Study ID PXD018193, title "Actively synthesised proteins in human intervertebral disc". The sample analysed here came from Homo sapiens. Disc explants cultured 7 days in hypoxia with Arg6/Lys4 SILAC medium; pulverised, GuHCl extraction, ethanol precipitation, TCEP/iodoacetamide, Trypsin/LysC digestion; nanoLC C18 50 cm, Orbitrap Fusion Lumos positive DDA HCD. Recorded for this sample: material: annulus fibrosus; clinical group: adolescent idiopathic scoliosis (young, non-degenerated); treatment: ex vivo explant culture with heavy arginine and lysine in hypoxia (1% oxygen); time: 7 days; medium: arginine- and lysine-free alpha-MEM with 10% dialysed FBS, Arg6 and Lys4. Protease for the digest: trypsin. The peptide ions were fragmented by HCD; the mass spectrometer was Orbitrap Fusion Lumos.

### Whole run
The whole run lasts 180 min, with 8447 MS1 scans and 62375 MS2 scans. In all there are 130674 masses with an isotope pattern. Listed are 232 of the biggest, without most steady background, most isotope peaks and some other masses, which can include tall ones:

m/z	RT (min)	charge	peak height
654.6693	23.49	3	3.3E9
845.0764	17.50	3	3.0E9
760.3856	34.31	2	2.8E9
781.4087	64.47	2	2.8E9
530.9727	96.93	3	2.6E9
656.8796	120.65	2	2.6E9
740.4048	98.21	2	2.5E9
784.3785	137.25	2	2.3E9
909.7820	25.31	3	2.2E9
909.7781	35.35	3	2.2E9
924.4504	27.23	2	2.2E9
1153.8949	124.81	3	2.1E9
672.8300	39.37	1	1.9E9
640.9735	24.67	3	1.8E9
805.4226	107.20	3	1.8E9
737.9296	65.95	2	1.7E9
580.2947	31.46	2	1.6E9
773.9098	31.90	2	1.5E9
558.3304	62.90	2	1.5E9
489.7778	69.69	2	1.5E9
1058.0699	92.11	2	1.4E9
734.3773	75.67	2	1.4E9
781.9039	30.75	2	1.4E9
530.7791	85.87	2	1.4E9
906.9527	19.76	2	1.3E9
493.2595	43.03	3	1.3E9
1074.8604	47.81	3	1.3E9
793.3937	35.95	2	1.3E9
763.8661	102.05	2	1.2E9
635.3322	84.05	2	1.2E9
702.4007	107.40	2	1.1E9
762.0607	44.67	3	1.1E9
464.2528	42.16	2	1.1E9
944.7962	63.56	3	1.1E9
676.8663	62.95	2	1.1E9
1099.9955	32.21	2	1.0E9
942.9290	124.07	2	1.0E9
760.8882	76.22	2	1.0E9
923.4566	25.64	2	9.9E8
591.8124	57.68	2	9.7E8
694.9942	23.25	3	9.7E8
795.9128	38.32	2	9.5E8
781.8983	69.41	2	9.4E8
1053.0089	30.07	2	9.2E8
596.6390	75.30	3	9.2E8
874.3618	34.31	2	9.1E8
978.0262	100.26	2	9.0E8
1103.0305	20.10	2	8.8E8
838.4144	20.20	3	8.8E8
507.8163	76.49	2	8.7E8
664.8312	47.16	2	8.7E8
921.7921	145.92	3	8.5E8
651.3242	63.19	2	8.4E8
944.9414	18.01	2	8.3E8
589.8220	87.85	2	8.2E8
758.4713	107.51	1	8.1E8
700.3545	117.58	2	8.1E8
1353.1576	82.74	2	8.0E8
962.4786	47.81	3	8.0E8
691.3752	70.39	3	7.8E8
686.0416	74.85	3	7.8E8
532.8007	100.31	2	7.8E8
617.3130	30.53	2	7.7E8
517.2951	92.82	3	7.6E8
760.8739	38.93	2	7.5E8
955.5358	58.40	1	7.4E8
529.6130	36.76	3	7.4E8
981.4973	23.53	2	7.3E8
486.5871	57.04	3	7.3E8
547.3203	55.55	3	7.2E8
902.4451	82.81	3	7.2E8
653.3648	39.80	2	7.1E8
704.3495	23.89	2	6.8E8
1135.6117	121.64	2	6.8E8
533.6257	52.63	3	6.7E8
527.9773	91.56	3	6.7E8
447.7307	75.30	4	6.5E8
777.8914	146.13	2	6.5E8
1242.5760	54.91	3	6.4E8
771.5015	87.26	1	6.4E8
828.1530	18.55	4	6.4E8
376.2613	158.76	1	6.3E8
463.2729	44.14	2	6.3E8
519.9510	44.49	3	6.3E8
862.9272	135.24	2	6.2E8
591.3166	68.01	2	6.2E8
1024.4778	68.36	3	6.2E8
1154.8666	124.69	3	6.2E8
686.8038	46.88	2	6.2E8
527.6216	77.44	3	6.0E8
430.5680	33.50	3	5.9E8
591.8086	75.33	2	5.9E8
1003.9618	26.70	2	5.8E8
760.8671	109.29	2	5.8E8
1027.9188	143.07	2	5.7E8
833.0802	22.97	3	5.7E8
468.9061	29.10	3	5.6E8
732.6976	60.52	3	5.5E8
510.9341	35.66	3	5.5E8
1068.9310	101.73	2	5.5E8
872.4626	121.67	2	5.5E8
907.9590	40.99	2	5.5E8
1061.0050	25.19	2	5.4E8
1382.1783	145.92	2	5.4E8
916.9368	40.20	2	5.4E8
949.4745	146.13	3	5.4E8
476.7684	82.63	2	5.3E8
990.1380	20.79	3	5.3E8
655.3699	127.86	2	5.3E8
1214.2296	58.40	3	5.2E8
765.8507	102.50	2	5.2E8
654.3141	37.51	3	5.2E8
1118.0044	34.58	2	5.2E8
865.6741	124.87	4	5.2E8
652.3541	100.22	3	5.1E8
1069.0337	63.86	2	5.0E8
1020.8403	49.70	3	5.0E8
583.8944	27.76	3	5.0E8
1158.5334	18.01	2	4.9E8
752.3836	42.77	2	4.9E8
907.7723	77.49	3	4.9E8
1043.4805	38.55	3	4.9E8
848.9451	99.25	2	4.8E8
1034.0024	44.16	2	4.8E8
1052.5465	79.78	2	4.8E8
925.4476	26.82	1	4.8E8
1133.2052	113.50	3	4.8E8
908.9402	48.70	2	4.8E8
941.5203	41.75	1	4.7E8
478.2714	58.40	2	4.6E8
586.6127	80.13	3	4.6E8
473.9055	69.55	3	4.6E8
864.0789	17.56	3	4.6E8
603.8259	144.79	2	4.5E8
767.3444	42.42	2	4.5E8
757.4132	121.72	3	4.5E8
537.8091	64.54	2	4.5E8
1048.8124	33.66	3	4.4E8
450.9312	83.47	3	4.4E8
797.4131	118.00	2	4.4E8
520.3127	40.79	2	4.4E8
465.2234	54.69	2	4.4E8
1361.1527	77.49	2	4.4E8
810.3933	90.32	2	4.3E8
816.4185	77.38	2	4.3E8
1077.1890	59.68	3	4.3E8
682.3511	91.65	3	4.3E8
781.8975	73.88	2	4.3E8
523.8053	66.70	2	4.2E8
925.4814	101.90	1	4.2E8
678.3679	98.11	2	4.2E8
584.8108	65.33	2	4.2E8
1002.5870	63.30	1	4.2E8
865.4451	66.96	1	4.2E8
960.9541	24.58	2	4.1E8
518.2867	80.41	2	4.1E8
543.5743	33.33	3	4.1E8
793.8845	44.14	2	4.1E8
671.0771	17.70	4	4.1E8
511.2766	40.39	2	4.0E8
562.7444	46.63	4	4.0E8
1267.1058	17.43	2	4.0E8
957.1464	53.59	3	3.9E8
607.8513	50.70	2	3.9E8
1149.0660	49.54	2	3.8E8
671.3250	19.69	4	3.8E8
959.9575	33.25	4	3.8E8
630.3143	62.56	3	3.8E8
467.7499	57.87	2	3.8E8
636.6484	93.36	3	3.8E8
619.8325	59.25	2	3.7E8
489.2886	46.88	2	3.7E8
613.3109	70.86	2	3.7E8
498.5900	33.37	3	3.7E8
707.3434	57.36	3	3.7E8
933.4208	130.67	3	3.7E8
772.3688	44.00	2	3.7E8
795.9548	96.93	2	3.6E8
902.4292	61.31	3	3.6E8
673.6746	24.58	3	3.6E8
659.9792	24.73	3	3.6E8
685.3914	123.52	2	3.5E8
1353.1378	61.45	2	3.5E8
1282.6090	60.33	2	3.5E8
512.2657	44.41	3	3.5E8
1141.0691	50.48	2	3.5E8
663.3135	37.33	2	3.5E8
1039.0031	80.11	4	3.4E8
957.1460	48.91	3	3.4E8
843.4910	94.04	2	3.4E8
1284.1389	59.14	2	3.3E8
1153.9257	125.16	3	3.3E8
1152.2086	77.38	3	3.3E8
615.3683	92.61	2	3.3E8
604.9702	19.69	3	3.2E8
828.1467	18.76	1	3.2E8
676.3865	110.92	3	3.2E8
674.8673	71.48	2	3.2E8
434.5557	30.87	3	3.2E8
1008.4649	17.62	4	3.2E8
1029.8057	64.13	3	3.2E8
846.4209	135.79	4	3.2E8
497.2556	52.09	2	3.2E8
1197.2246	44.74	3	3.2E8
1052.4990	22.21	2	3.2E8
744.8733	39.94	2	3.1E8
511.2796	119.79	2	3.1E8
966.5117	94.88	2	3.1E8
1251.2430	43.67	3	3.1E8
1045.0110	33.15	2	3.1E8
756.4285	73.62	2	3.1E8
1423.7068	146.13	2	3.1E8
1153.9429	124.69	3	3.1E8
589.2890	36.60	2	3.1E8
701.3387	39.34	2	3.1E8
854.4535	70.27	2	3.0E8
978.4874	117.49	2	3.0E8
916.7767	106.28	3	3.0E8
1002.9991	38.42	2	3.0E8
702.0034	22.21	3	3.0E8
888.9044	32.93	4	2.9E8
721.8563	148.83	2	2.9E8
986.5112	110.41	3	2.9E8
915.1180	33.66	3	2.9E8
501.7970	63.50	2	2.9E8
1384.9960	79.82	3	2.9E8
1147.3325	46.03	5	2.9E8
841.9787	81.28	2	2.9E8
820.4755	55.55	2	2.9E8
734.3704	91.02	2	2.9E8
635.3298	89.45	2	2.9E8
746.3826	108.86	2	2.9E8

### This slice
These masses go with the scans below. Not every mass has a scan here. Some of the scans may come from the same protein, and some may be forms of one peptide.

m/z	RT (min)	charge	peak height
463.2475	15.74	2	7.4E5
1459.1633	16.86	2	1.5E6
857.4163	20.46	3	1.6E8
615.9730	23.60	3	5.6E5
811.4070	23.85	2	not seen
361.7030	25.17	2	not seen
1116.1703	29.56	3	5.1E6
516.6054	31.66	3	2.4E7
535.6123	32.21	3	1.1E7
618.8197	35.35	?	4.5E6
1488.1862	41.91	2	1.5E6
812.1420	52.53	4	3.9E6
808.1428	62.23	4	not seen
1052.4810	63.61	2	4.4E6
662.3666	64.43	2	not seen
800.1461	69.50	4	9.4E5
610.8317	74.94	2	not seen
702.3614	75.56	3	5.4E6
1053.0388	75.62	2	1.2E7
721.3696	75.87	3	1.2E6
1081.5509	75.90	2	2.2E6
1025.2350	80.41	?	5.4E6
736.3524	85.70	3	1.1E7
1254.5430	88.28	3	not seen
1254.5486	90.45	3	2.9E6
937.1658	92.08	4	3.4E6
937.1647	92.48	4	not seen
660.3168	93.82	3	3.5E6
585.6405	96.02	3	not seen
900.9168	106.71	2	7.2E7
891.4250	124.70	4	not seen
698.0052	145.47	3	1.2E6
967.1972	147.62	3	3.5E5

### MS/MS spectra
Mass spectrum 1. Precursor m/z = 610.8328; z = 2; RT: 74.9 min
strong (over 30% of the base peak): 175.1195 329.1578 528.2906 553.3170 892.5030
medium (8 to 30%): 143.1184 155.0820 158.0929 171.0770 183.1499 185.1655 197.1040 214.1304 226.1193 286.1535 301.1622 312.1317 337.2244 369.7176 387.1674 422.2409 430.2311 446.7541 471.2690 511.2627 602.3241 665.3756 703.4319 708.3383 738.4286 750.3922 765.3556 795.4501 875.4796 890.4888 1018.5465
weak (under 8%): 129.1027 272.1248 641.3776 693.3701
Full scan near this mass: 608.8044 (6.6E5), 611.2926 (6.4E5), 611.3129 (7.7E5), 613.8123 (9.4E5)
Rank 1: DGRPGPIGPAGAR (confidence 99%)
From: Collagen alpha-2(I) chain (COL1A2, P08123)
Interpreted peaks:
- PG internal, 155.0820
- y1-NH3, 158.0929
- y1, 175.1195
- GR internal, 214.1304
- GPA internal, 226.1193
- y3-NH3, 286.1535
- a3, 301.1622
- b3-NH3, 312.1317
- b3, 329.1578
- y8^2+, 369.7176
- PGPIG internal, 422.2409
- y10^2+, 446.7541
- y5, 471.2690
- y6-NH3, 511.2627
- y6, 528.2906
- y12^2+, 553.3170
- y7, 641.3776
- a7, 665.3756
- b7, 693.3701
- y8, 738.4286
- b8, 750.3922
- y9, 795.4501
- y10-NH3, 875.4796
- y10, 892.5030

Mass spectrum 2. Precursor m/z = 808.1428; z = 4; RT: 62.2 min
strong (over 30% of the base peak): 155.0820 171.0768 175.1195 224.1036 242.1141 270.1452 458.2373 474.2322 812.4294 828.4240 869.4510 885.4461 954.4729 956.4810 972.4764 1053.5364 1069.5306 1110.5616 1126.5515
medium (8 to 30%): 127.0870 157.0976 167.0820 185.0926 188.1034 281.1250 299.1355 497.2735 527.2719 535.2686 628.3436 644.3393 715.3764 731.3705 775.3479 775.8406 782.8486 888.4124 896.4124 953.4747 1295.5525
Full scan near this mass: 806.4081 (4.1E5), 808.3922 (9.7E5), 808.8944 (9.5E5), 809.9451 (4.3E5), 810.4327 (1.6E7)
Rank 1: none found

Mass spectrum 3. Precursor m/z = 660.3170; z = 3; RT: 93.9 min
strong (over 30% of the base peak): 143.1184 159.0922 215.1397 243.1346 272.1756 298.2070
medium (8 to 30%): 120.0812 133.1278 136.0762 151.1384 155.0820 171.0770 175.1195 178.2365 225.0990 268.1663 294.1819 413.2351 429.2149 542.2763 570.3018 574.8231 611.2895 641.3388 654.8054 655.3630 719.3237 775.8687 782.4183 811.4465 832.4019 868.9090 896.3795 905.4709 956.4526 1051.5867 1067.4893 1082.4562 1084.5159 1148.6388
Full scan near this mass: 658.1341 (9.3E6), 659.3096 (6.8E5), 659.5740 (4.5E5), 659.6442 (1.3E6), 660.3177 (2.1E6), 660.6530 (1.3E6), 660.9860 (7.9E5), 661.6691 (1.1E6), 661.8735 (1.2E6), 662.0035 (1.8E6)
Rank 1: IEWLESHQDADIEDFK(+4.03) (confidence 99%)
From: Endoplasmic reticulum chaperone BiP (HSPA5, P11021)
Interpreted peaks:
- immonium F, 120.0812
- y1-H2O, 133.1278
- y1, 151.1384
- immonium W, 159.0922
- a2, 215.1397
- SH internal, 225.0990
- b2, 243.1346
- y2, 298.2070
- y3, 413.2351
- b3, 429.2149
- y4, 542.2763
- y10^2+, 611.2895
- y11^2+, 654.8054
- y5, 655.3630
- y13^2+, 775.8687
- y14^2+, 868.9090
- y8, 956.4526
- y9-NH3, 1067.4893
- y9, 1084.5159

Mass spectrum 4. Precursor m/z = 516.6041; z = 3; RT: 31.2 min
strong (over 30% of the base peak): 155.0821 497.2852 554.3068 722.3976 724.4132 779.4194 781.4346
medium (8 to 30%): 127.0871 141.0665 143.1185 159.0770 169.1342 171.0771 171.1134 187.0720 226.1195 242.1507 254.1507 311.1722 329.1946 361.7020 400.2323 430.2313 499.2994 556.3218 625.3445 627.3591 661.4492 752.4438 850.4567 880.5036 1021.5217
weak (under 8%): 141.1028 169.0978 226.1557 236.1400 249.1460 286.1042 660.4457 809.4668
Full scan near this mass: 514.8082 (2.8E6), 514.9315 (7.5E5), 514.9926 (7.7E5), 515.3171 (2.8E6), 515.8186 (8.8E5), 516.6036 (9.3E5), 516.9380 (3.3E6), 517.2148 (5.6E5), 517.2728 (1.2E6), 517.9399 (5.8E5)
Rank 1: GEIGAVGNAGPAGPAGPR (confidence 99%)
From: Collagen alpha-2(I) chain (COL1A2, P08123)
Interpreted peaks:
- a2, 159.0770
- b2, 187.0720
- AGP internal, 226.1195
- IGA internal, 242.1507
- y5^2+, 249.1460
- y3, 329.1946
- y8^2+, 361.7020
- y4, 400.2323
- y5, 497.2852
- y6, 554.3068
- y7, 625.3445
- y8, 722.3976
- y9, 779.4194
- y10, 850.4567
- y12, 1021.5217

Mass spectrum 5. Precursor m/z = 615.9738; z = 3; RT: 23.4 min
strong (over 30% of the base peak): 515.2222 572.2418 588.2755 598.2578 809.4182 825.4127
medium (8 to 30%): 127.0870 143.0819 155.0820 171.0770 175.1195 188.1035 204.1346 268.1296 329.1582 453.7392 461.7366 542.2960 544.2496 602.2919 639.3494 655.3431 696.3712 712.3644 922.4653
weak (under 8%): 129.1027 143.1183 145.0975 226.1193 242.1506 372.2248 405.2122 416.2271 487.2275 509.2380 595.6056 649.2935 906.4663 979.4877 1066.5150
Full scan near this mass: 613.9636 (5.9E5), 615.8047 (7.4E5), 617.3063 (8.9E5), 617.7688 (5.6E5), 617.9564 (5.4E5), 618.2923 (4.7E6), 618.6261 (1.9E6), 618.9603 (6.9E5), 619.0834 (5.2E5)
Rank 1: TGPP(+15.99)GPSGISGP(+15.99)P(+15.99)GPP(+15.99)GPAGK (confidence 25%); else TGPP(+15.99)GPSGISGPP(+15.99)GP(+15.99)P(+15.99)GPAGK (confidence 5%)
The site of the modification is ambiguous.
From: Collagen alpha-2(I) chain (COL1A2, P08123), if the peptide is right
Interpreted peaks for the first candidate:
- y1-H2O, 129.1027
- y2, 204.1346
- GPA internal, 226.1193
- GPP(+15.99) internal, 268.1296
- y4, 372.2248
- y9^2+, 405.2122
- y10^2+, 461.7366
- PP(+15.99)GPSG internal, 509.2380
- y6, 542.2960
- y7, 639.3494
- b8-H2O, 649.2935
- y8, 696.3712
- y9, 809.4182
- y10, 922.4653
- y11, 979.4877
- y12, 1066.5150

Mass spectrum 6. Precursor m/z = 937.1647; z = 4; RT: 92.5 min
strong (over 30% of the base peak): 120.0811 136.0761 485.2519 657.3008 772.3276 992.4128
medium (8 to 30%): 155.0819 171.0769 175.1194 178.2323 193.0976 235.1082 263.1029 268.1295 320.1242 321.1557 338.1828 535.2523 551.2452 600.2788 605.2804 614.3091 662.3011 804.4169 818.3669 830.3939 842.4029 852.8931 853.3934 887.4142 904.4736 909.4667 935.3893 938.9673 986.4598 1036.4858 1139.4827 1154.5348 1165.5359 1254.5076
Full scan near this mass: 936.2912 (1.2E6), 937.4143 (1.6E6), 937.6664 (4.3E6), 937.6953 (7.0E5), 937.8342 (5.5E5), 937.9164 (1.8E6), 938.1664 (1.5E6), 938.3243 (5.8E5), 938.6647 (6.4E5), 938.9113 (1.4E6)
Rank 1: GPQGHQGPAGPP(+15.99)GPP(+15.99)GP(+15.99)P(+15.99)GPP(+15.99)GVSGGGYDFGYDGDFYR (confidence 20%); else GPQGHQGPAGPP(+15.99)GP(+15.99)P(+15.99)GPP(+15.99)GPP(+15.99)GVSGGGYDFGYDGDFYR (confidence 20%)
The site of the modification is ambiguous.
From: Collagen alpha-2(I) chain (COL1A2, P08123), if the peptide is right
Interpreted peaks for the first candidate:
- immonium F, 120.0811
- immonium Y, 136.0761
- b2, 155.0819
- P(+15.99)G internal, 171.0769
- y1, 175.1194
- DF-CO internal, 235.1082
- DF internal, 263.1029
- GPP(+15.99) internal, 268.1295
- DFG internal, 320.1242
- y2-NH3, 321.1557
- y2, 338.1828
- y3, 485.2519
- PP(+15.99)GPP(+15.99)G internal, 535.2523
- P(+15.99)GPP(+15.99)GP(+15.99) internal, 551.2452
- y4, 600.2788
- b6, 605.2804
- y5, 657.3008
- b7, 662.3011
- y6, 772.3276
- b9, 830.3939
- b19^2+, 852.8931
- b19^2+ isotope, 853.3934
- b10, 887.4142
- y7, 935.3893
- b22^2+, 986.4598
- y8, 992.4128
- y9, 1139.4827
- b13, 1154.5348
- y10, 1254.5076

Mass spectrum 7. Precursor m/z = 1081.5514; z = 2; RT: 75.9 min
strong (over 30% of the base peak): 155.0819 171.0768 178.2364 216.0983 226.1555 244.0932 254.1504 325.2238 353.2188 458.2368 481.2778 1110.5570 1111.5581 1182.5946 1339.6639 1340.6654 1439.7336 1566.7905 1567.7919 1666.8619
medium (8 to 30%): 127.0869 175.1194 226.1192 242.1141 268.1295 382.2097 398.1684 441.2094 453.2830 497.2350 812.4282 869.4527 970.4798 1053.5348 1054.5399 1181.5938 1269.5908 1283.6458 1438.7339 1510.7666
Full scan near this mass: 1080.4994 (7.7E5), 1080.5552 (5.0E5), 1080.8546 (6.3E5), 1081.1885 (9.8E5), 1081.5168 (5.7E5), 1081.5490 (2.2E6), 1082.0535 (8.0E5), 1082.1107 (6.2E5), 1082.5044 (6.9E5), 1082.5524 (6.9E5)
Rank 1: (+57.02)-GEPGVVGAVGTAGPSGPSGLPGER (confidence 65%); else GE(+57.02)PGVVGAVGTAGPSGPSGLPGER (confidence 5%)
The site of the modification is ambiguous.
From: Collagen alpha-2(I) chain (COL1A2, P08123), if the peptide is right
Interpreted peaks for the first candidate:
- y1, 175.1194
- a2, 216.0983
- AGP internal, 226.1192
- GPS internal, 242.1141
- b2, 244.0932
- PGV internal, 254.1504
- PGVV internal, 353.2188
- b4, 398.1684
- y4-NH3, 441.2094
- y4, 458.2368
- PGVVGA internal, 481.2778
- b5, 497.2350
- y8, 812.4282
- y9, 869.4527
- y11, 1053.5348
- y11 isotope, 1054.5399
- y12, 1110.5570
- y13, 1181.5938
- y13 isotope, 1182.5946
- y15, 1339.6639
- y15 isotope, 1340.6654
- y16, 1438.7339
- y18, 1566.7905

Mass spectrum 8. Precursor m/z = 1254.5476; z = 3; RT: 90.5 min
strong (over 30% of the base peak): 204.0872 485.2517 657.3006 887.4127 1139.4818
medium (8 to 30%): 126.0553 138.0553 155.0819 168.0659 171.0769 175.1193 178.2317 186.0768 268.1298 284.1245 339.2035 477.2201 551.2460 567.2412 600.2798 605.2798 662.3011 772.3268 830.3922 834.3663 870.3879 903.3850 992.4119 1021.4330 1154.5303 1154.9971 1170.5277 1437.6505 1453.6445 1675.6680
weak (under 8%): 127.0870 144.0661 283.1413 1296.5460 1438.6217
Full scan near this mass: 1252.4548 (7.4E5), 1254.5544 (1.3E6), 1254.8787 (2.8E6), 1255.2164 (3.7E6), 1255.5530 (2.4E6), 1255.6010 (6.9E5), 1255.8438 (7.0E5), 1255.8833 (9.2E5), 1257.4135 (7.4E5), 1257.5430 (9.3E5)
Rank 1: GPQGHQGPAGP(+15.99)P(+15.99)GP(+15.99)P(+15.99)GPP(+15.99)GPP(+15.99)GVSGGGYDFGYDGDFYR (confidence 30%)
From: Collagen alpha-2(I) chain (COL1A2, P08123), if the peptide is right
Interpreted peaks:
- a2, 127.0870
- b2, 155.0819
- GP(+15.99) internal, 171.0769
- y1, 175.1193
- P(+15.99)GP internal, 268.1298
- b3, 283.1413
- GP(+15.99)P(+15.99) internal, 284.1245
- b5, 477.2201
- y3, 485.2517
- P(+15.99)GP(+15.99)P(+15.99)GP internal, 551.2460
- P(+15.99)P(+15.99)GP(+15.99)P(+15.99)G internal, 567.2412
- y4, 600.2798
- b6, 605.2798
- y5, 657.3006
- b7, 662.3011
- y6, 772.3268
- b9, 830.3922
- b10-NH3, 870.3879
- b10, 887.4127
- y8, 992.4119
- y19^2+, 1021.4330
- y9, 1139.4818
- y22^2+, 1154.9971
- b13, 1170.5277
- y25^2+, 1296.5460
- b16, 1453.6445
- y15, 1675.6680

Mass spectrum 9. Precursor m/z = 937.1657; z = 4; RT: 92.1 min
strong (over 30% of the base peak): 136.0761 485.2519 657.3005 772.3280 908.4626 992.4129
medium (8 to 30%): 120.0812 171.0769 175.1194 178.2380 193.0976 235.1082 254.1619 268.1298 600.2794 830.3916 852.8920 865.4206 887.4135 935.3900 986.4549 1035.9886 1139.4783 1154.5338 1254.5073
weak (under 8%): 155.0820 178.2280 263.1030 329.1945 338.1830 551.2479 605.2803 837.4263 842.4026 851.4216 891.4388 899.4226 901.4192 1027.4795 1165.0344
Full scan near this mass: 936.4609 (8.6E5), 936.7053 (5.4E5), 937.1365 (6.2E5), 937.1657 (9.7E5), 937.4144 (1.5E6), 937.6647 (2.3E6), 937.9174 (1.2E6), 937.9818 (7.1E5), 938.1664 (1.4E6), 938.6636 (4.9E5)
Rank 1: GPQGHQGPAGPP(+15.99)GP(+15.99)P(+15.99)GPP(+15.99)GPP(+15.99)GVSGGGYDFGYDGDFYR (confidence 30%); else GPQGHQGPAGPP(+15.99)GPP(+15.99)GP(+15.99)P(+15.99)GPP(+15.99)GVSGGGYDFGYDGDFYR (confidence 30%)
The site of the modification is ambiguous.
From: Collagen alpha-2(I) chain (COL1A2, P08123), if the peptide is right
Interpreted peaks for the first candidate:
- immonium F, 120.0812
- immonium Y, 136.0761
- b2, 155.0820
- P(+15.99)G internal, 171.0769
- y1, 175.1194
- DF-CO internal, 235.1082
- DF internal, 263.1030
- GPP(+15.99) internal, 268.1298
- y2, 338.1830
- y3, 485.2519
- PP(+15.99)GP(+15.99)P(+15.99)G internal, 551.2479
- y4, 600.2794
- b6, 605.2803
- y5, 657.3005
- y6, 772.3280
- b9, 830.3916
- b19^2+, 852.8920
- b10, 887.4135
- b20^2+, 901.4192
- y7, 935.3900
- b22^2+, 986.4549
- y8, 992.4129
- b23-NH3^2+, 1027.4795
- b23^2+, 1035.9886
- y9, 1139.4783
- b13, 1154.5338
- b27^2+, 1165.0344
- y10, 1254.5073

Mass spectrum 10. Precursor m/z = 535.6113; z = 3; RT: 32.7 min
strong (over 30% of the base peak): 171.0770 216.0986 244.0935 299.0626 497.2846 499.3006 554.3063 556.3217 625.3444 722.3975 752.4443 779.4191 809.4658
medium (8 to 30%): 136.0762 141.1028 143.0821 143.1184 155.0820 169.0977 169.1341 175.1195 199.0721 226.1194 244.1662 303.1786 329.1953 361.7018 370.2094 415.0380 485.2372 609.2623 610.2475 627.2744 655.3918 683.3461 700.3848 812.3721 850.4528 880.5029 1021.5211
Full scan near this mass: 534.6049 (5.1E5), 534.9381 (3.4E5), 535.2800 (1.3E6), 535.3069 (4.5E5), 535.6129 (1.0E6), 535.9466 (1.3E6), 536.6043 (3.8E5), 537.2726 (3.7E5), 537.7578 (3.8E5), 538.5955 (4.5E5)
Against scan 4, the neutral mass is about 57.02 Da heavier. The peaks in common include scan 4's y5, y6, y7, y8, y8^2+, y9, y10 and y12. Shifted by that mass: scan 4's b2 to 244.0935.
Rank 1: (+57.02)-GEIGAVGNAGPAGPAGPR (confidence 55%); else GE(+57.02)IGAVGNAGPAGPAGPR (confidence 15%)
The site of the modification is ambiguous.
From: Collagen alpha-2(I) chain (COL1A2, P08123), if the peptide is right
Interpreted peaks for the first candidate:
- PA-CO internal, 141.1028
- GP internal, 155.0820
- PA internal, 169.0977
- y1, 175.1195
- a2, 216.0986
- AGP internal, 226.1194
- b2, 244.0935
- y3, 329.1953
- y8^2+, 361.7018
- b5, 485.2372
- y5, 497.2846
- y6, 554.3063
- y7, 625.3444
- y8, 722.3975
- y9, 779.4191
- y10, 850.4528
- y12, 1021.5211

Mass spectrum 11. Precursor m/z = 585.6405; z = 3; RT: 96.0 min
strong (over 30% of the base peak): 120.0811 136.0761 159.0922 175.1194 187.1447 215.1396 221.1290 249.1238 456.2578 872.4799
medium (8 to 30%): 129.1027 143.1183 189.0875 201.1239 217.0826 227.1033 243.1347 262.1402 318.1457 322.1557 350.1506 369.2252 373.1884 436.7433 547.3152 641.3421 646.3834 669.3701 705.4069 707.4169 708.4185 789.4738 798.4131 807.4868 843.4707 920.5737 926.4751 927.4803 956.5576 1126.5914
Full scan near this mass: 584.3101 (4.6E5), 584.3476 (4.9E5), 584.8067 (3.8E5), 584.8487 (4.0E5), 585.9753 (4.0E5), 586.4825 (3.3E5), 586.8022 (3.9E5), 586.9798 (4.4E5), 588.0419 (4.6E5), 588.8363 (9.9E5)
Rank 1: TFSVWYVPEVTGTHK(+4.03) (confidence 70%)
From: Filamin-A (FLNA, P21333), if the peptide is right
Interpreted peaks:
- immonium F, 120.0811
- immonium Y, 136.0761
- immonium W, 159.0922
- a2, 221.1290
- b2, 249.1238
- b3-H2O, 318.1457
- SVW internal, 373.1884
- y8^2+, 436.7433
- y5, 547.3152
- y6, 646.3834
- y8, 872.4799

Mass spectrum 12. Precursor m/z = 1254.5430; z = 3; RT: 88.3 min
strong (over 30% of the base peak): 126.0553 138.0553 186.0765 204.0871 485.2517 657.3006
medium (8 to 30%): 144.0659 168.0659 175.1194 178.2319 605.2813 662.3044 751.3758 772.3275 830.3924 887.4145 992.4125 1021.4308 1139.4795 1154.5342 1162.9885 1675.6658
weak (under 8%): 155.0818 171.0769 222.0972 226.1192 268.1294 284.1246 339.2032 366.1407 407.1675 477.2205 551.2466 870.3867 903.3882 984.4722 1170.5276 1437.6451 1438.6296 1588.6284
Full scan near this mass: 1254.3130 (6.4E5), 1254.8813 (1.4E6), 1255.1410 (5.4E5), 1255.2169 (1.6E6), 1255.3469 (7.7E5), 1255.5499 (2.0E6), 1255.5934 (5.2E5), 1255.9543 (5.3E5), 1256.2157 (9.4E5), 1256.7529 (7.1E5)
Rank 1: GPQGHQGPAGPP(+15.99)GP(+15.99)P(+15.99)GP(+15.99)P(+15.99)GPP(+15.99)GVSGGGYDFGYDGDFYR (confidence 25%); else GPQGHQGPAGP(+15.99)P(+15.99)GPP(+15.99)GP(+15.99)P(+15.99)GPP(+15.99)GVSGGGYDFGYDGDFYR (confidence 5%)
The site of the modification is ambiguous.
From: Collagen alpha-2(I) chain (COL1A2, P08123), if the peptide is right
Interpreted peaks for the first candidate:
- b2, 155.0818
- P(+15.99)G internal, 171.0769
- y1, 175.1194
- PQ internal, 226.1192
- GPP(+15.99) internal, 268.1294
- P(+15.99)GP(+15.99) internal, 284.1246
- b5, 477.2205
- y3, 485.2517
- PP(+15.99)GP(+15.99)P(+15.99)G internal, 551.2466
- b6, 605.2813
- y5, 657.3006
- b7, 662.3044
- y6, 772.3275
- b9, 830.3924
- b10-NH3, 870.3867
- b10, 887.4145
- b11, 984.4722
- y8, 992.4125
- y19^2+, 1021.4308
- y9, 1139.4795
- b13, 1154.5342
- y22^2+, 1162.9885
- b16, 1437.6451
- y14, 1588.6284
- y15, 1675.6658

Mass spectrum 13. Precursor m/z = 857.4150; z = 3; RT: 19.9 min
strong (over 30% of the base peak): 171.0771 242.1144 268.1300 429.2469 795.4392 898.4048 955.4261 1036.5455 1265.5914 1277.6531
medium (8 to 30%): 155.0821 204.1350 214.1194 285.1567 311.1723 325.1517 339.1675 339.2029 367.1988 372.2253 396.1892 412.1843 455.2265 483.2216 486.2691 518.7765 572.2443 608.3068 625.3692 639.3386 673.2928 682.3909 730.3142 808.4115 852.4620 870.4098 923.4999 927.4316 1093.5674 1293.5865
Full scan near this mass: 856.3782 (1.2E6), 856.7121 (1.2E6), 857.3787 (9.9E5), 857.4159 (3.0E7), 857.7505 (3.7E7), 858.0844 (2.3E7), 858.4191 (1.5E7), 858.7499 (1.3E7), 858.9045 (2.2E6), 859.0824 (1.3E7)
Rank 1: unassigned

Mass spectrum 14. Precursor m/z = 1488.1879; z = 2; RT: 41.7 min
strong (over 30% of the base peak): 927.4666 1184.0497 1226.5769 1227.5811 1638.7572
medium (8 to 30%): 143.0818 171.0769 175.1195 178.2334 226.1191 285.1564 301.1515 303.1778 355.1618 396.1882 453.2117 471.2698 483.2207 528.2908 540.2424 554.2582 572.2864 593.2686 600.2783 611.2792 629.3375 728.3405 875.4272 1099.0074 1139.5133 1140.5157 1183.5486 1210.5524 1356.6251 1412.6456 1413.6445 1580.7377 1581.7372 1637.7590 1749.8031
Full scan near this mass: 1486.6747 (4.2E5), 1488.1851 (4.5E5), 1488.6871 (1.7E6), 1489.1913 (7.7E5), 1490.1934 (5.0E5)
Rank 1: GP(+15.99)P(+15.99)GAAGAP(+15.99)GPQGFQGPAGEP(+15.99)GEP(+15.99)GQTGPAGAR (confidence 30%)
From: Collagen alpha-2(I) chain (COL1A2, P08123), if the peptide is right
Interpreted peaks:
- a2, 143.0818
- b2, 171.0769
- y1, 175.1195
- PQ internal, 226.1191
- y3, 303.1778
- P(+15.99)P(+15.99)GA internal, 355.1618
- P(+15.99)GPQ internal, 396.1882
- P(+15.99)GPQG internal, 453.2117
- y5, 471.2698
- b6, 483.2207
- y6, 528.2908
- b7, 540.2424
- P(+15.99)GQTGP internal, 554.2582
- b8-H2O, 593.2686
- P(+15.99)GPQGF internal, 600.2783
- b8, 611.2792
- y7, 629.3375
- y10, 927.4666
- b14, 1210.5524
- y13, 1226.5769
- y13 isotope, 1227.5811
- y15, 1412.6456
- y15 isotope, 1413.6445
- y17, 1580.7377
- y18, 1637.7590

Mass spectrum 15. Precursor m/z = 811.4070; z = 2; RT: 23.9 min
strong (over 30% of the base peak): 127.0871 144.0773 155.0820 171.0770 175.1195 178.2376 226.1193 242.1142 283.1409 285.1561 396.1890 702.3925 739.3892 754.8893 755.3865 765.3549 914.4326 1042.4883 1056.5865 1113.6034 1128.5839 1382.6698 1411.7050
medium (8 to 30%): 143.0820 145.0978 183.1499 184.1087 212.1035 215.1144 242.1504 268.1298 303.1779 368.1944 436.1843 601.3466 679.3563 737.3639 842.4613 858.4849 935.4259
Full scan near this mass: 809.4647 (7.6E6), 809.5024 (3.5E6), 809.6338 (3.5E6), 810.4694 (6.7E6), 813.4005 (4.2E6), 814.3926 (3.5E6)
Rank 1: (+57.02)-GPPGESGAAGPTGPIGSR (confidence 35%); else PGGAAAEGAGPGAARGAQR (confidence 25%)
More than one peptide fits the precursor and some of the fragments.
From: Collagen alpha-2(I) chain (COL1A2, P08123), if the peptide is right
Interpreted peaks for the first candidate:
- y1, 175.1195
- a2, 184.1087
- b2, 212.1035
- b11, 935.4259

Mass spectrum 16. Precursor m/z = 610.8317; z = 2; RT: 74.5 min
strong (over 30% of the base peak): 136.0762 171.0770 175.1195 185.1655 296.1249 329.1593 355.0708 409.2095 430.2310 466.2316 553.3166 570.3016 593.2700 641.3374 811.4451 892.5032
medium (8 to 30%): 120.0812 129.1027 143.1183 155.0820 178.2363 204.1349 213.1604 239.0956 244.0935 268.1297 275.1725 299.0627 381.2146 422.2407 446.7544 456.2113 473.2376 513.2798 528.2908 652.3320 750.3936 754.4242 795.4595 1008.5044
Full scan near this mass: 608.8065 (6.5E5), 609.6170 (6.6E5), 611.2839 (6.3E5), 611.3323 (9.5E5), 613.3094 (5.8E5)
The same precursor as scan 1 and at about the same time. The peaks in common include scan 1's b3, b8, y1, y6, y10, y10^2+ and y12^2+.
Rank 1: DGRPGPIGPAGAR (confidence 99%)
From: Collagen alpha-2(I) chain (COL1A2, P08123)
Interpreted peaks:
- y1, 175.1195
- b3, 329.1593
- PGPIG internal, 422.2407
- y10^2+, 446.7544
- y6, 528.2908
- y12^2+, 553.3166
- b8, 750.3936
- y10, 892.5032

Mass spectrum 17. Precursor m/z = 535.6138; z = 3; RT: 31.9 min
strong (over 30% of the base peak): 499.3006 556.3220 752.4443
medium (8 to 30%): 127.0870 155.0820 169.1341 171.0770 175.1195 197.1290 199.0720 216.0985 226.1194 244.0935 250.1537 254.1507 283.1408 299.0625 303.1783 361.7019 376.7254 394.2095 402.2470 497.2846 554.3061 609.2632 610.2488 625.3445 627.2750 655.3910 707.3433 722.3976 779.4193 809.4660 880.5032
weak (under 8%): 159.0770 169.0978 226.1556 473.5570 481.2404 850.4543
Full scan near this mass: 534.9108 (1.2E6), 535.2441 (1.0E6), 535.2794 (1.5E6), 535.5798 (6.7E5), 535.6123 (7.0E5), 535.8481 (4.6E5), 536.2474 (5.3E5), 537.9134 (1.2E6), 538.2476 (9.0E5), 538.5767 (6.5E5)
Rank 1: (+57.02)-GEIGAVGNAGPAGPAGPR (confidence 35%); else GE(+57.02)IGAVGNAGPAGPAGPR (confidence 5%)
The site of the modification is ambiguous.
From: Collagen alpha-2(I) chain (COL1A2, P08123), if the peptide is right
Interpreted peaks for the first candidate:
- y1, 175.1195
- a2, 216.0985
- AGP internal, 226.1194
- b2, 244.0935
- GPAG internal, 283.1408
- y8^2+, 361.7019
- PAGPA internal, 394.2095
- y5, 497.2846
- y6, 554.3061
- y7, 625.3445
- y8, 722.3976
- y9, 779.4193
- y10, 850.4543

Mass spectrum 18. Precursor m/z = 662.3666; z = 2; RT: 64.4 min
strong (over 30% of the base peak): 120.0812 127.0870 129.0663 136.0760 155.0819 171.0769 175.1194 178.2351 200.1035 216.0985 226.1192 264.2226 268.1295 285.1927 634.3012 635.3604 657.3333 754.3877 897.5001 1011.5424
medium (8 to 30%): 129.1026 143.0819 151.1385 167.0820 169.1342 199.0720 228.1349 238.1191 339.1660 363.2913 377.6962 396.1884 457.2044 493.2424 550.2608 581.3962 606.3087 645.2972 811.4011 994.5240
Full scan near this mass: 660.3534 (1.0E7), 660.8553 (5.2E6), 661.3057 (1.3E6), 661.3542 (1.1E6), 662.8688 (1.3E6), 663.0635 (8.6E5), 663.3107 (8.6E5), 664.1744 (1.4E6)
Rank 1: AGALNSNDAFVLK(+4.03) (confidence 99%)
From: Gelsolin (GSN, Q3SX14, Bos taurus), a common contaminant
Interpreted peaks:
- immonium F, 120.0812
- b2, 129.0663
- y1, 151.1385
- b3, 200.1035
- y2, 264.2226
- y3, 363.2913
- y5, 581.3962
- y8, 897.5001
- y9-NH3, 994.5240
- y9, 1011.5424

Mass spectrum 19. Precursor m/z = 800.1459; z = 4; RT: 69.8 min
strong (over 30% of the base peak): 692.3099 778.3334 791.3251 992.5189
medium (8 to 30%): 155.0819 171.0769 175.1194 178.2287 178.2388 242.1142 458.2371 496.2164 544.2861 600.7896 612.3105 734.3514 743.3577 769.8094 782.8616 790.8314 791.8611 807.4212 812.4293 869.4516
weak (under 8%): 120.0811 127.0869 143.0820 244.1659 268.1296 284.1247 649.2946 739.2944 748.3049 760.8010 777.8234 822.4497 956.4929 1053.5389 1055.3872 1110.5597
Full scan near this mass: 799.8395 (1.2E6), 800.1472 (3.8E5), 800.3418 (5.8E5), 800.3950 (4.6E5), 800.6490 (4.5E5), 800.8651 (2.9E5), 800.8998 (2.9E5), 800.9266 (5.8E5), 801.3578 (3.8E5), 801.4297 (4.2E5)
Rank 1: GPSGPP(+15.99)GPDGNKGEP(+15.99)GVVGAVGTAGPSGPSGLPGER (confidence 30%)
From: Collagen alpha-2(I) chain (COL1A2, P08123), if the peptide is right
Interpreted peaks:
- a2, 127.0869
- b2, 155.0819
- y1, 175.1194
- b3, 242.1142
- GPP(+15.99) internal, 268.1296
- PGE internal, 284.1247
- y4, 458.2371
- b9, 778.3334
- y27^3+, 807.4212
- y8, 812.4293
- y9, 869.4516
- y11, 1053.5389
- y12, 1110.5597

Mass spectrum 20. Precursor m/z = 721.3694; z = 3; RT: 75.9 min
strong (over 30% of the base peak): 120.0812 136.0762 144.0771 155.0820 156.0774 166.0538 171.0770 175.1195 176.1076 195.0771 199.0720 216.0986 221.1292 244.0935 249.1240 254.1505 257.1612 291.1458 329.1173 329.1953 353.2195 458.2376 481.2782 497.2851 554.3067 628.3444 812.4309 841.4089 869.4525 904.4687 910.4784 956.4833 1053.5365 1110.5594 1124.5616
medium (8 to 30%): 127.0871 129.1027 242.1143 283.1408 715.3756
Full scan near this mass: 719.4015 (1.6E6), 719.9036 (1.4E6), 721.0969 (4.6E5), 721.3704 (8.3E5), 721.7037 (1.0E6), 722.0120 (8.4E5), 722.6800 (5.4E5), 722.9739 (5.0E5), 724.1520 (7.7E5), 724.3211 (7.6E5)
Rank 1: (+57.02)-GEPGVVGAVGTAGPSGPSGLPGER (confidence 20%); else GE(+57.02)PGVVGAVGTAGPSGPSGLPGER (confidence 10%)
The site of the modification is ambiguous.
From: Collagen alpha-2(I) chain (COL1A2, P08123), if the peptide is right
Interpreted peaks for the first candidate:
- y1, 175.1195
- a2, 216.0986
- GPS internal, 242.1143
- b2, 244.0935
- PGV internal, 254.1505
- PGVV internal, 353.2195
- y4, 458.2376
- PGVVGA internal, 481.2782
- y6, 628.3444
- y7, 715.3756
- y8, 812.4309
- y9, 869.4525
- y10, 956.4833
- y11, 1053.5365
- y12, 1110.5594

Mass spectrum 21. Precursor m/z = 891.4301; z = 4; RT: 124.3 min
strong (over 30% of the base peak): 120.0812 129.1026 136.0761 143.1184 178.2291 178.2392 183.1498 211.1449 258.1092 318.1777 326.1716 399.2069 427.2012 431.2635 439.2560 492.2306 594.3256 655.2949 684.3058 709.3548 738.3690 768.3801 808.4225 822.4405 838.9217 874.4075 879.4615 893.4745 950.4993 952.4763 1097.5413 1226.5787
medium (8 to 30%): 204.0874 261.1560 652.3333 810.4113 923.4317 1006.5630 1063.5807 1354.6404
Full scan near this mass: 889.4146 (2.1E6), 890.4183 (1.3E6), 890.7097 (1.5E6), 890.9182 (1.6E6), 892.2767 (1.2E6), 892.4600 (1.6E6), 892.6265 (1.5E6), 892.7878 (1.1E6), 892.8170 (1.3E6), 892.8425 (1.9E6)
Rank 1: none found

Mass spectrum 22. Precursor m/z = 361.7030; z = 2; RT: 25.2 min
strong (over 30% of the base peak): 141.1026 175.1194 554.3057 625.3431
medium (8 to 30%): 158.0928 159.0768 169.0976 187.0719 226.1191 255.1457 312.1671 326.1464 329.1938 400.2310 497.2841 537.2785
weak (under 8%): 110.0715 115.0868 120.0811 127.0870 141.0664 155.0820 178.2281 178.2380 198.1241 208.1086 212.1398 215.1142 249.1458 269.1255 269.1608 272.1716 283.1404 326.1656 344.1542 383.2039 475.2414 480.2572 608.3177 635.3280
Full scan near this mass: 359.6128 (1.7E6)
Compared with scan 4, the neutral mass is about 825.40 Da lighter. The peaks in common include scan 4's y3, y4, y5, y5^2+, y6 and y7.
Rank 1: PAGPAGPR (confidence 99%)
From: Collagen alpha-2(I) chain (COL1A2, P08123)
Interpreted peaks:
- GP-CO internal, 127.0870
- a2, 141.1026
- GP internal, 155.0820
- y1-NH3, 158.0928
- b2, 169.0976
- y1, 175.1194
- a3, 198.1241
- b3-H2O, 208.1086
- b3, 226.1191
- y5^2+, 249.1458
- y2-NH3, 255.1457
- y2, 272.1716
- GPAG internal, 283.1404
- y3-NH3, 312.1671
- y3, 329.1938
- y4-NH3, 383.2039
- y4, 400.2310
- y5-NH3, 480.2572
- y5, 497.2841
- y6-NH3, 537.2785
- y6, 554.3057
- y7-NH3, 608.3177
- y7, 625.3431

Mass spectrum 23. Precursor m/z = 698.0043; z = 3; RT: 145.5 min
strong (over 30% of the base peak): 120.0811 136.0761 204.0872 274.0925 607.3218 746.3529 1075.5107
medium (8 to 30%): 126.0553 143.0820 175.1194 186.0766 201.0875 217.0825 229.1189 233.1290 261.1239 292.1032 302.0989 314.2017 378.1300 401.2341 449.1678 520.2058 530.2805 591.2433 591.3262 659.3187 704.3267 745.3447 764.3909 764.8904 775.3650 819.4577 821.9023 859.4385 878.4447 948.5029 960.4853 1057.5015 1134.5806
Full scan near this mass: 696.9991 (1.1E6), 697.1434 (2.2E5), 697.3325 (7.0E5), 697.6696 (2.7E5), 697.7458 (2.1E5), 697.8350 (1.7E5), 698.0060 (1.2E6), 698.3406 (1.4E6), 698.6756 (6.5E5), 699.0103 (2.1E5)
Rank 1: AAFDDAIAELDTLSEESYK(+4.03) (confidence 99%)
From: 14-3-3 protein epsilon (YWHAE, P62258)
Interpreted peaks:
- immonium F, 120.0811
- immonium Y, 136.0761
- b2, 143.0820
- AE internal, 201.0875
- DT internal, 217.0825
- LD internal, 229.1189
- DDA internal, 302.0989
- y2, 314.2017
- FDD internal, 378.1300
- y3, 401.2341
- AFDD internal, 449.1678
- b5, 520.2058
- y4, 530.2805
- b6, 591.2433
- y5, 659.3187
- b7, 704.3267
- y6, 746.3529
- b8, 775.3650
- y7, 859.4385
- y8, 960.4853
- y9-H2O, 1057.5015
- y9, 1075.5107

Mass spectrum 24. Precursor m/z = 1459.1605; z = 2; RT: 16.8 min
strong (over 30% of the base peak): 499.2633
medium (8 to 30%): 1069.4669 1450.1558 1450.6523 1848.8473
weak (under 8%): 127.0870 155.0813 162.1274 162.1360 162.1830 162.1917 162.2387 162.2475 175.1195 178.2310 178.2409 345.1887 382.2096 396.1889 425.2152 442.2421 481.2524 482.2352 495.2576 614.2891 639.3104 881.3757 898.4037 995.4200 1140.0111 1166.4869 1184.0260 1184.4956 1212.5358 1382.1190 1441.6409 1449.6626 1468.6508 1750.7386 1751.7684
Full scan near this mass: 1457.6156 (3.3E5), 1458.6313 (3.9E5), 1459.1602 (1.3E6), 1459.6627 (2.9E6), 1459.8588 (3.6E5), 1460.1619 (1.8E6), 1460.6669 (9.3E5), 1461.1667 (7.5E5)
Rank 1: GPP(+15.99)GAVGSP(+15.99)GVNGAP(+15.99)GEAGRDGNP(+15.99)GNDGPP(+15.99)GR (confidence 40%)
From: Collagen alpha-2(I) chain (COL1A2, P08123), if the peptide is right
Interpreted peaks:
- a2, 127.0870
- b2, 155.0813
- y1, 175.1195
- y3, 345.1887
- b5, 396.1889
- y4-NH3, 425.2152
- y4, 442.2421
- y5-NH3, 482.2352
- b6, 495.2576
- y5, 499.2633
- y6, 614.2891
- b8, 639.3104
- y9-NH3, 881.3757
- y9, 898.4037
- y10-NH3, 995.4200
- y11, 1069.4669
- y24^2+, 1140.0111
- y12-H2O, 1166.4869
- y12, 1184.4956
- y30^2+, 1382.1190
- b17, 1449.6626
- prec-H2O^2+, 1450.1558
- prec-NH3^2+, 1450.6523
- y15, 1468.6508
- y18-NH3, 1750.7386
- b21, 1848.8473

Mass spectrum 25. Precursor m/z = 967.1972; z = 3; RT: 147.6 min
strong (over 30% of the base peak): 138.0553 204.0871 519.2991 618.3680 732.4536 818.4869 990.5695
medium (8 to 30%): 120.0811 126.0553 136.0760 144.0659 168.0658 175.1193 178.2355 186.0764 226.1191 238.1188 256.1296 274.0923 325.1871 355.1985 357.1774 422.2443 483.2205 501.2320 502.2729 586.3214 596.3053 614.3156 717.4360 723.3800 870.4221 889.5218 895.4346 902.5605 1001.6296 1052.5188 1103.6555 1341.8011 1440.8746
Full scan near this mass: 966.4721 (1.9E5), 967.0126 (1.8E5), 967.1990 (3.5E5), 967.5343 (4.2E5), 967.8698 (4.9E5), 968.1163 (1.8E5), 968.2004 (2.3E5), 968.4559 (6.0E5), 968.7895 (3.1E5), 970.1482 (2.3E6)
Rank 1: VGSAADIPINISETDLSLLTATVVPPSGR(+6.02) (confidence 90%)
From: Filamin-A (FLNA, P21333)
Interpreted peaks:
- b3-H2O, 226.1191
- PIN internal, 325.1871
- y4, 422.2443
- b6-H2O, 483.2205
- b6, 501.2320
- y5-NH3, 502.2729
- y5, 519.2991
- a7, 586.3214
- b7-H2O, 596.3053
- b7, 614.3156
- y6, 618.3680
- y7, 717.4360
- y8, 818.4869
- y9, 889.5218
- y10, 990.5695
- y11, 1103.6555

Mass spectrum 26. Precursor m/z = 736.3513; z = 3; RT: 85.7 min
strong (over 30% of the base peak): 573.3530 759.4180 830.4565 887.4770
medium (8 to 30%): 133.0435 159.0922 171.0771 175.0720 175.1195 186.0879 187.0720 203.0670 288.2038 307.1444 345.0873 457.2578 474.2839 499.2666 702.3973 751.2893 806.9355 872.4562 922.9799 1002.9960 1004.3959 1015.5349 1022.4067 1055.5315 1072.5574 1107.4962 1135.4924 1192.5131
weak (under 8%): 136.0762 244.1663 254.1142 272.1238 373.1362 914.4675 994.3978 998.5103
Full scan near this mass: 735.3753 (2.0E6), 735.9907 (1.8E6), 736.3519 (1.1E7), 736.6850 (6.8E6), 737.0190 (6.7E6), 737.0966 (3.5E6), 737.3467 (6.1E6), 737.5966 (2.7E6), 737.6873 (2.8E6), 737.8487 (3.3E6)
Rank 1: DSC(+57.02)TMRPSSLGQGAGEVWLR (confidence 99%)
From: Fibroblast growth factor-binding protein 2 (FGFBP2, Q9BYJ0)
Interpreted peaks:
- immonium C(cam), 133.0435
- immonium W, 159.0922
- a2, 175.0720
- y1, 175.1195
- GQ internal, 186.0879
- GE internal, 187.0720
- b2, 203.0670
- PSS-H2O internal, 254.1142
- PSS internal, 272.1238
- y2, 288.2038
- b3-H2O, 345.0873
- y3-NH3, 457.2578
- y3, 474.2839
- y9-H2O^2+, 499.2666
- y4, 573.3530
- y5, 702.3973
- b6, 751.2893
- y6, 759.4180
- y15^2+, 806.9355
- y7, 830.4565
- y16^2+, 872.4562
- y8, 887.4770
- y17-NH3^2+, 914.4675
- y17^2+, 922.9799
- y9-NH3, 998.5103
- y18^2+, 1002.9960
- b9-H2O, 1004.3959
- y9, 1015.5349
- b9, 1022.4067
- y10-NH3, 1055.5315
- y10, 1072.5574
- a10, 1107.4962
- b10, 1135.4924
- b11, 1192.5131

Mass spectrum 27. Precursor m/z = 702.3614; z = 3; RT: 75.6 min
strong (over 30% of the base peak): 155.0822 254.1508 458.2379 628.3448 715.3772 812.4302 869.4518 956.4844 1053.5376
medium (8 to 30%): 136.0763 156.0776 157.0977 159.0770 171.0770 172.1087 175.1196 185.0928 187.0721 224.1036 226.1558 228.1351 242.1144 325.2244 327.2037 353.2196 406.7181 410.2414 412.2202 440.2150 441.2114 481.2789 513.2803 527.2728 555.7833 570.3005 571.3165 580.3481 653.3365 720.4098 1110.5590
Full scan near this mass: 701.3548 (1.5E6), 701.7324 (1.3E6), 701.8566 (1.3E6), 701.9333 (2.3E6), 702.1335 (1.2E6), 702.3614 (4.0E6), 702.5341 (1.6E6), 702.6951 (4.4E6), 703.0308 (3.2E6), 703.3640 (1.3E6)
Rank 1: GEPGVVGAVGTAGPSGPSGLPGER (confidence 99%)
From: Collagen alpha-2(I) chain (COL1A2, P08123)
Interpreted peaks:
- PG internal, 155.0822
- GV internal, 157.0977
- a2, 159.0770
- y1, 175.1196
- PS internal, 185.0928
- b2, 187.0721
- GPS-H2O internal, 224.1036
- VGA internal, 228.1351
- GPS internal, 242.1144
- PGV internal, 254.1508
- VVGA internal, 327.2037
- PGVV internal, 353.2196
- y8^2+, 406.7181
- PGVVG internal, 410.2414
- a5, 412.2202
- b5, 440.2150
- y4-NH3, 441.2114
- y4, 458.2379
- PGVVGA internal, 481.2789
- y11^2+, 527.2728
- y12^2+, 555.7833
- y6, 628.3448
- y7, 715.3772
- y8, 812.4302
- y9, 869.4518
- y10, 956.4844
- y11, 1053.5376
- y12, 1110.5590

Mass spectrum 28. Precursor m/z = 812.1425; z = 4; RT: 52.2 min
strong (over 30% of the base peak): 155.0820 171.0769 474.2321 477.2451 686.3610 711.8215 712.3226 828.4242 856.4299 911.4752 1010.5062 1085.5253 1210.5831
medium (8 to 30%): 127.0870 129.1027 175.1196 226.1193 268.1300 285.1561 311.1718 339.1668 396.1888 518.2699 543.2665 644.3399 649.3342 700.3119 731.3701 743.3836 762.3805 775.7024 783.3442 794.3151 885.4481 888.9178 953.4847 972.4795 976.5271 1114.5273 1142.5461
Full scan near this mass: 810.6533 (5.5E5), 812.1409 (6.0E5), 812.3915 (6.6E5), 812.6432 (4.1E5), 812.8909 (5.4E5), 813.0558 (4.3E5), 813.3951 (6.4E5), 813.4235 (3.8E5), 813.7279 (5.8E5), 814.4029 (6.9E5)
Rank 1: GPSGPP(+15.99)GP(+15.99)DGNKGEP(+15.99)GVVGAVGTAGP(+15.99)SGPSGLP(+15.99)GER (confidence 15%); else GP(+15.99)SGPP(+15.99)GPDGNKGEP(+15.99)GVVGAVGTAGP(+15.99)SGPSGLP(+15.99)GER (confidence 10%); else GPSGP(+15.99)P(+15.99)GPDGNKGEP(+15.99)GVVGAVGTAGP(+15.99)SGPSGLP(+15.99)GER (confidence 10%)
The site of the modification is ambiguous.
From: Collagen alpha-2(I) chain (COL1A2, P08123), if the peptide is right
Interpreted peaks for the first candidate:
- a2, 127.0870
- b2, 155.0820
- P(+15.99)G internal, 171.0769
- y1, 175.1196
- GPP(+15.99) internal, 268.1300
- y5-H2O^2+, 285.1561
- PSGP internal, 339.1668
- b5, 396.1888
- y4, 474.2321
- y11^2+, 543.2665
- y6, 644.3399
- y7, 731.3701
- y17-H2O^2+, 762.3805
- y8, 828.4242
- y9, 885.4481
- y10, 972.4795
- y11, 1085.5253
- y12, 1142.5461

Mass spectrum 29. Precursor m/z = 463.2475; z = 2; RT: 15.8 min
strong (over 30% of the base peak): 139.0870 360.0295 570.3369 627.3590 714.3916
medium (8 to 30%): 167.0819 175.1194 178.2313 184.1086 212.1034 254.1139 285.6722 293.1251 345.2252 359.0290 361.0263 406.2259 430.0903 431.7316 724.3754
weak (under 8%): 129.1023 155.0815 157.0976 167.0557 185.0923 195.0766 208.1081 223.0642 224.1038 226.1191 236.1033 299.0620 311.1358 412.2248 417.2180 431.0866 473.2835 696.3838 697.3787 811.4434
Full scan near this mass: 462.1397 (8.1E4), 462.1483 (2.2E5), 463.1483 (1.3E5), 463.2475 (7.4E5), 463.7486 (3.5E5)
Rank 1: (+57.02)-GPSGPQGIR (confidence 80%)
From: Collagen alpha-2(I) chain (COL1A2, P08123), if the peptide is right
Interpreted peaks:
- GP internal, 155.0815
- PS-CO internal, 157.0976
- PS-H2O internal, 167.0819
- y1, 175.1194
- a2, 184.1086
- PS internal, 185.0923
- b2, 212.1034
- PQ internal, 226.1191
- y5^2+, 285.6722
- y3, 345.2252
- y8^2+, 406.2259
- y4, 473.2835
- y5, 570.3369
- y6, 627.3590
- y7-H2O, 696.3838
- y7, 714.3916
- y8, 811.4434

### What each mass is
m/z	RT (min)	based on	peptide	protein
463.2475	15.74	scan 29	(+57.02)-GPSGPQGIR (uncertain)	COL1A2, if the peptide is right
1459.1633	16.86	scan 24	GPP(+15.99)GAVGSP(+15.99)GVNGAP(+15.99)GEAGRDGNP(+15.99)GNDGPP(+15.99)GR (only a guess)	COL1A2, if the peptide is right
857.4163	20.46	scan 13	unassigned	-
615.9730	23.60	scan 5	TGPP(+15.99)GPSGISGP(+15.99)P(+15.99)GPP(+15.99)GPAGK (only a guess)	COL1A2, if the peptide is right
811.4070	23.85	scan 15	(+57.02)-GPPGESGAAGPTGPIGSR (only a guess)	COL1A2, if the peptide is right
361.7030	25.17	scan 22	PAGPAGPR	COL1A2
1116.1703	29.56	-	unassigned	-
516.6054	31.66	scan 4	GEIGAVGNAGPAGPAGPR	COL1A2
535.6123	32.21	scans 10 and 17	(+57.02)-GEIGAVGNAGPAGPAGPR (uncertain)	COL1A2, if the peptide is right
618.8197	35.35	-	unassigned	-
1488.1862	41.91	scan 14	GP(+15.99)P(+15.99)GAAGAP(+15.99)GPQGFQGPAGEP(+15.99)GEP(+15.99)GQTGPAGAR (only a guess)	COL1A2, if the peptide is right
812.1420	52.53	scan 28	GPSGPP(+15.99)GP(+15.99)DGNKGEP(+15.99)GVVGAVGTAGP(+15.99)SGPSGLP(+15.99)GER (only a guess)	COL1A2, if the peptide is right
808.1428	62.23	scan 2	unassigned	-
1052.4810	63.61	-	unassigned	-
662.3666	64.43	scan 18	AGALNSNDAFVLK(+4.03)	GSN of Bos taurus, a contaminant
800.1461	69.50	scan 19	GPSGPP(+15.99)GPDGNKGEP(+15.99)GVVGAVGTAGPSGPSGLPGER (only a guess)	COL1A2, if the peptide is right
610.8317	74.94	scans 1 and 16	DGRPGPIGPAGAR	COL1A2
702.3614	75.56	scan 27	GEPGVVGAVGTAGPSGPSGLPGER	COL1A2
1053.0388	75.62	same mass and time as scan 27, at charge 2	GEPGVVGAVGTAGPSGPSGLPGER	COL1A2
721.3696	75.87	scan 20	(+57.02)-GEPGVVGAVGTAGPSGPSGLPGER (only a guess)	COL1A2, if the peptide is right
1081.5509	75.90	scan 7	(+57.02)-GEPGVVGAVGTAGPSGPSGLPGER (uncertain)	COL1A2, if the peptide is right
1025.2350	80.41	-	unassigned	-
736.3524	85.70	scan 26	DSC(+57.02)TMRPSSLGQGAGEVWLR	FGFBP2
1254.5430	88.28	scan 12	GPQGHQGPAGPP(+15.99)GP(+15.99)P(+15.99)GP(+15.99)P(+15.99)GPP(+15.99)GVSGGGYDFGYDGDFYR (only a guess)	COL1A2, if the peptide is right
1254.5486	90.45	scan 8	GPQGHQGPAGP(+15.99)P(+15.99)GP(+15.99)P(+15.99)GPP(+15.99)GPP(+15.99)GVSGGGYDFGYDGDFYR (only a guess)	COL1A2, if the peptide is right
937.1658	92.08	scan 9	GPQGHQGPAGPP(+15.99)GP(+15.99)P(+15.99)GPP(+15.99)GPP(+15.99)GVSGGGYDFGYDGDFYR (only a guess)	COL1A2, if the peptide is right
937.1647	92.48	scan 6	GPQGHQGPAGPP(+15.99)GPP(+15.99)GP(+15.99)P(+15.99)GPP(+15.99)GVSGGGYDFGYDGDFYR (only a guess)	COL1A2, if the peptide is right
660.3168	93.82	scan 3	IEWLESHQDADIEDFK(+4.03)	HSPA5
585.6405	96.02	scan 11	TFSVWYVPEVTGTHK(+4.03) (uncertain)	FLNA, if the peptide is right
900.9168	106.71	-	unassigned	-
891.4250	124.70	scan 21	unassigned	-
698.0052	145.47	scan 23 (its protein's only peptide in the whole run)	AAFDDAIAELDTLSEESYK(+4.03)	YWHAE (rests on one peptide)
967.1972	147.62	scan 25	VGSAADIPINISETDLSLLTATVVPPSGR(+6.02)	FLNA

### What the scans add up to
- Scans 1, 4, 16, 22 and 27: 4 peptides of Collagen alpha-2(I) chain (COL1A2, P08123). These scans cover residues 265-282, 474-486 and 622-645 of its 1366 residues. Scans 5, 6, 7, 8, 9, 10, 12, 14, 15, 17, 19, 20, 24, 28 and 29 may belong here too.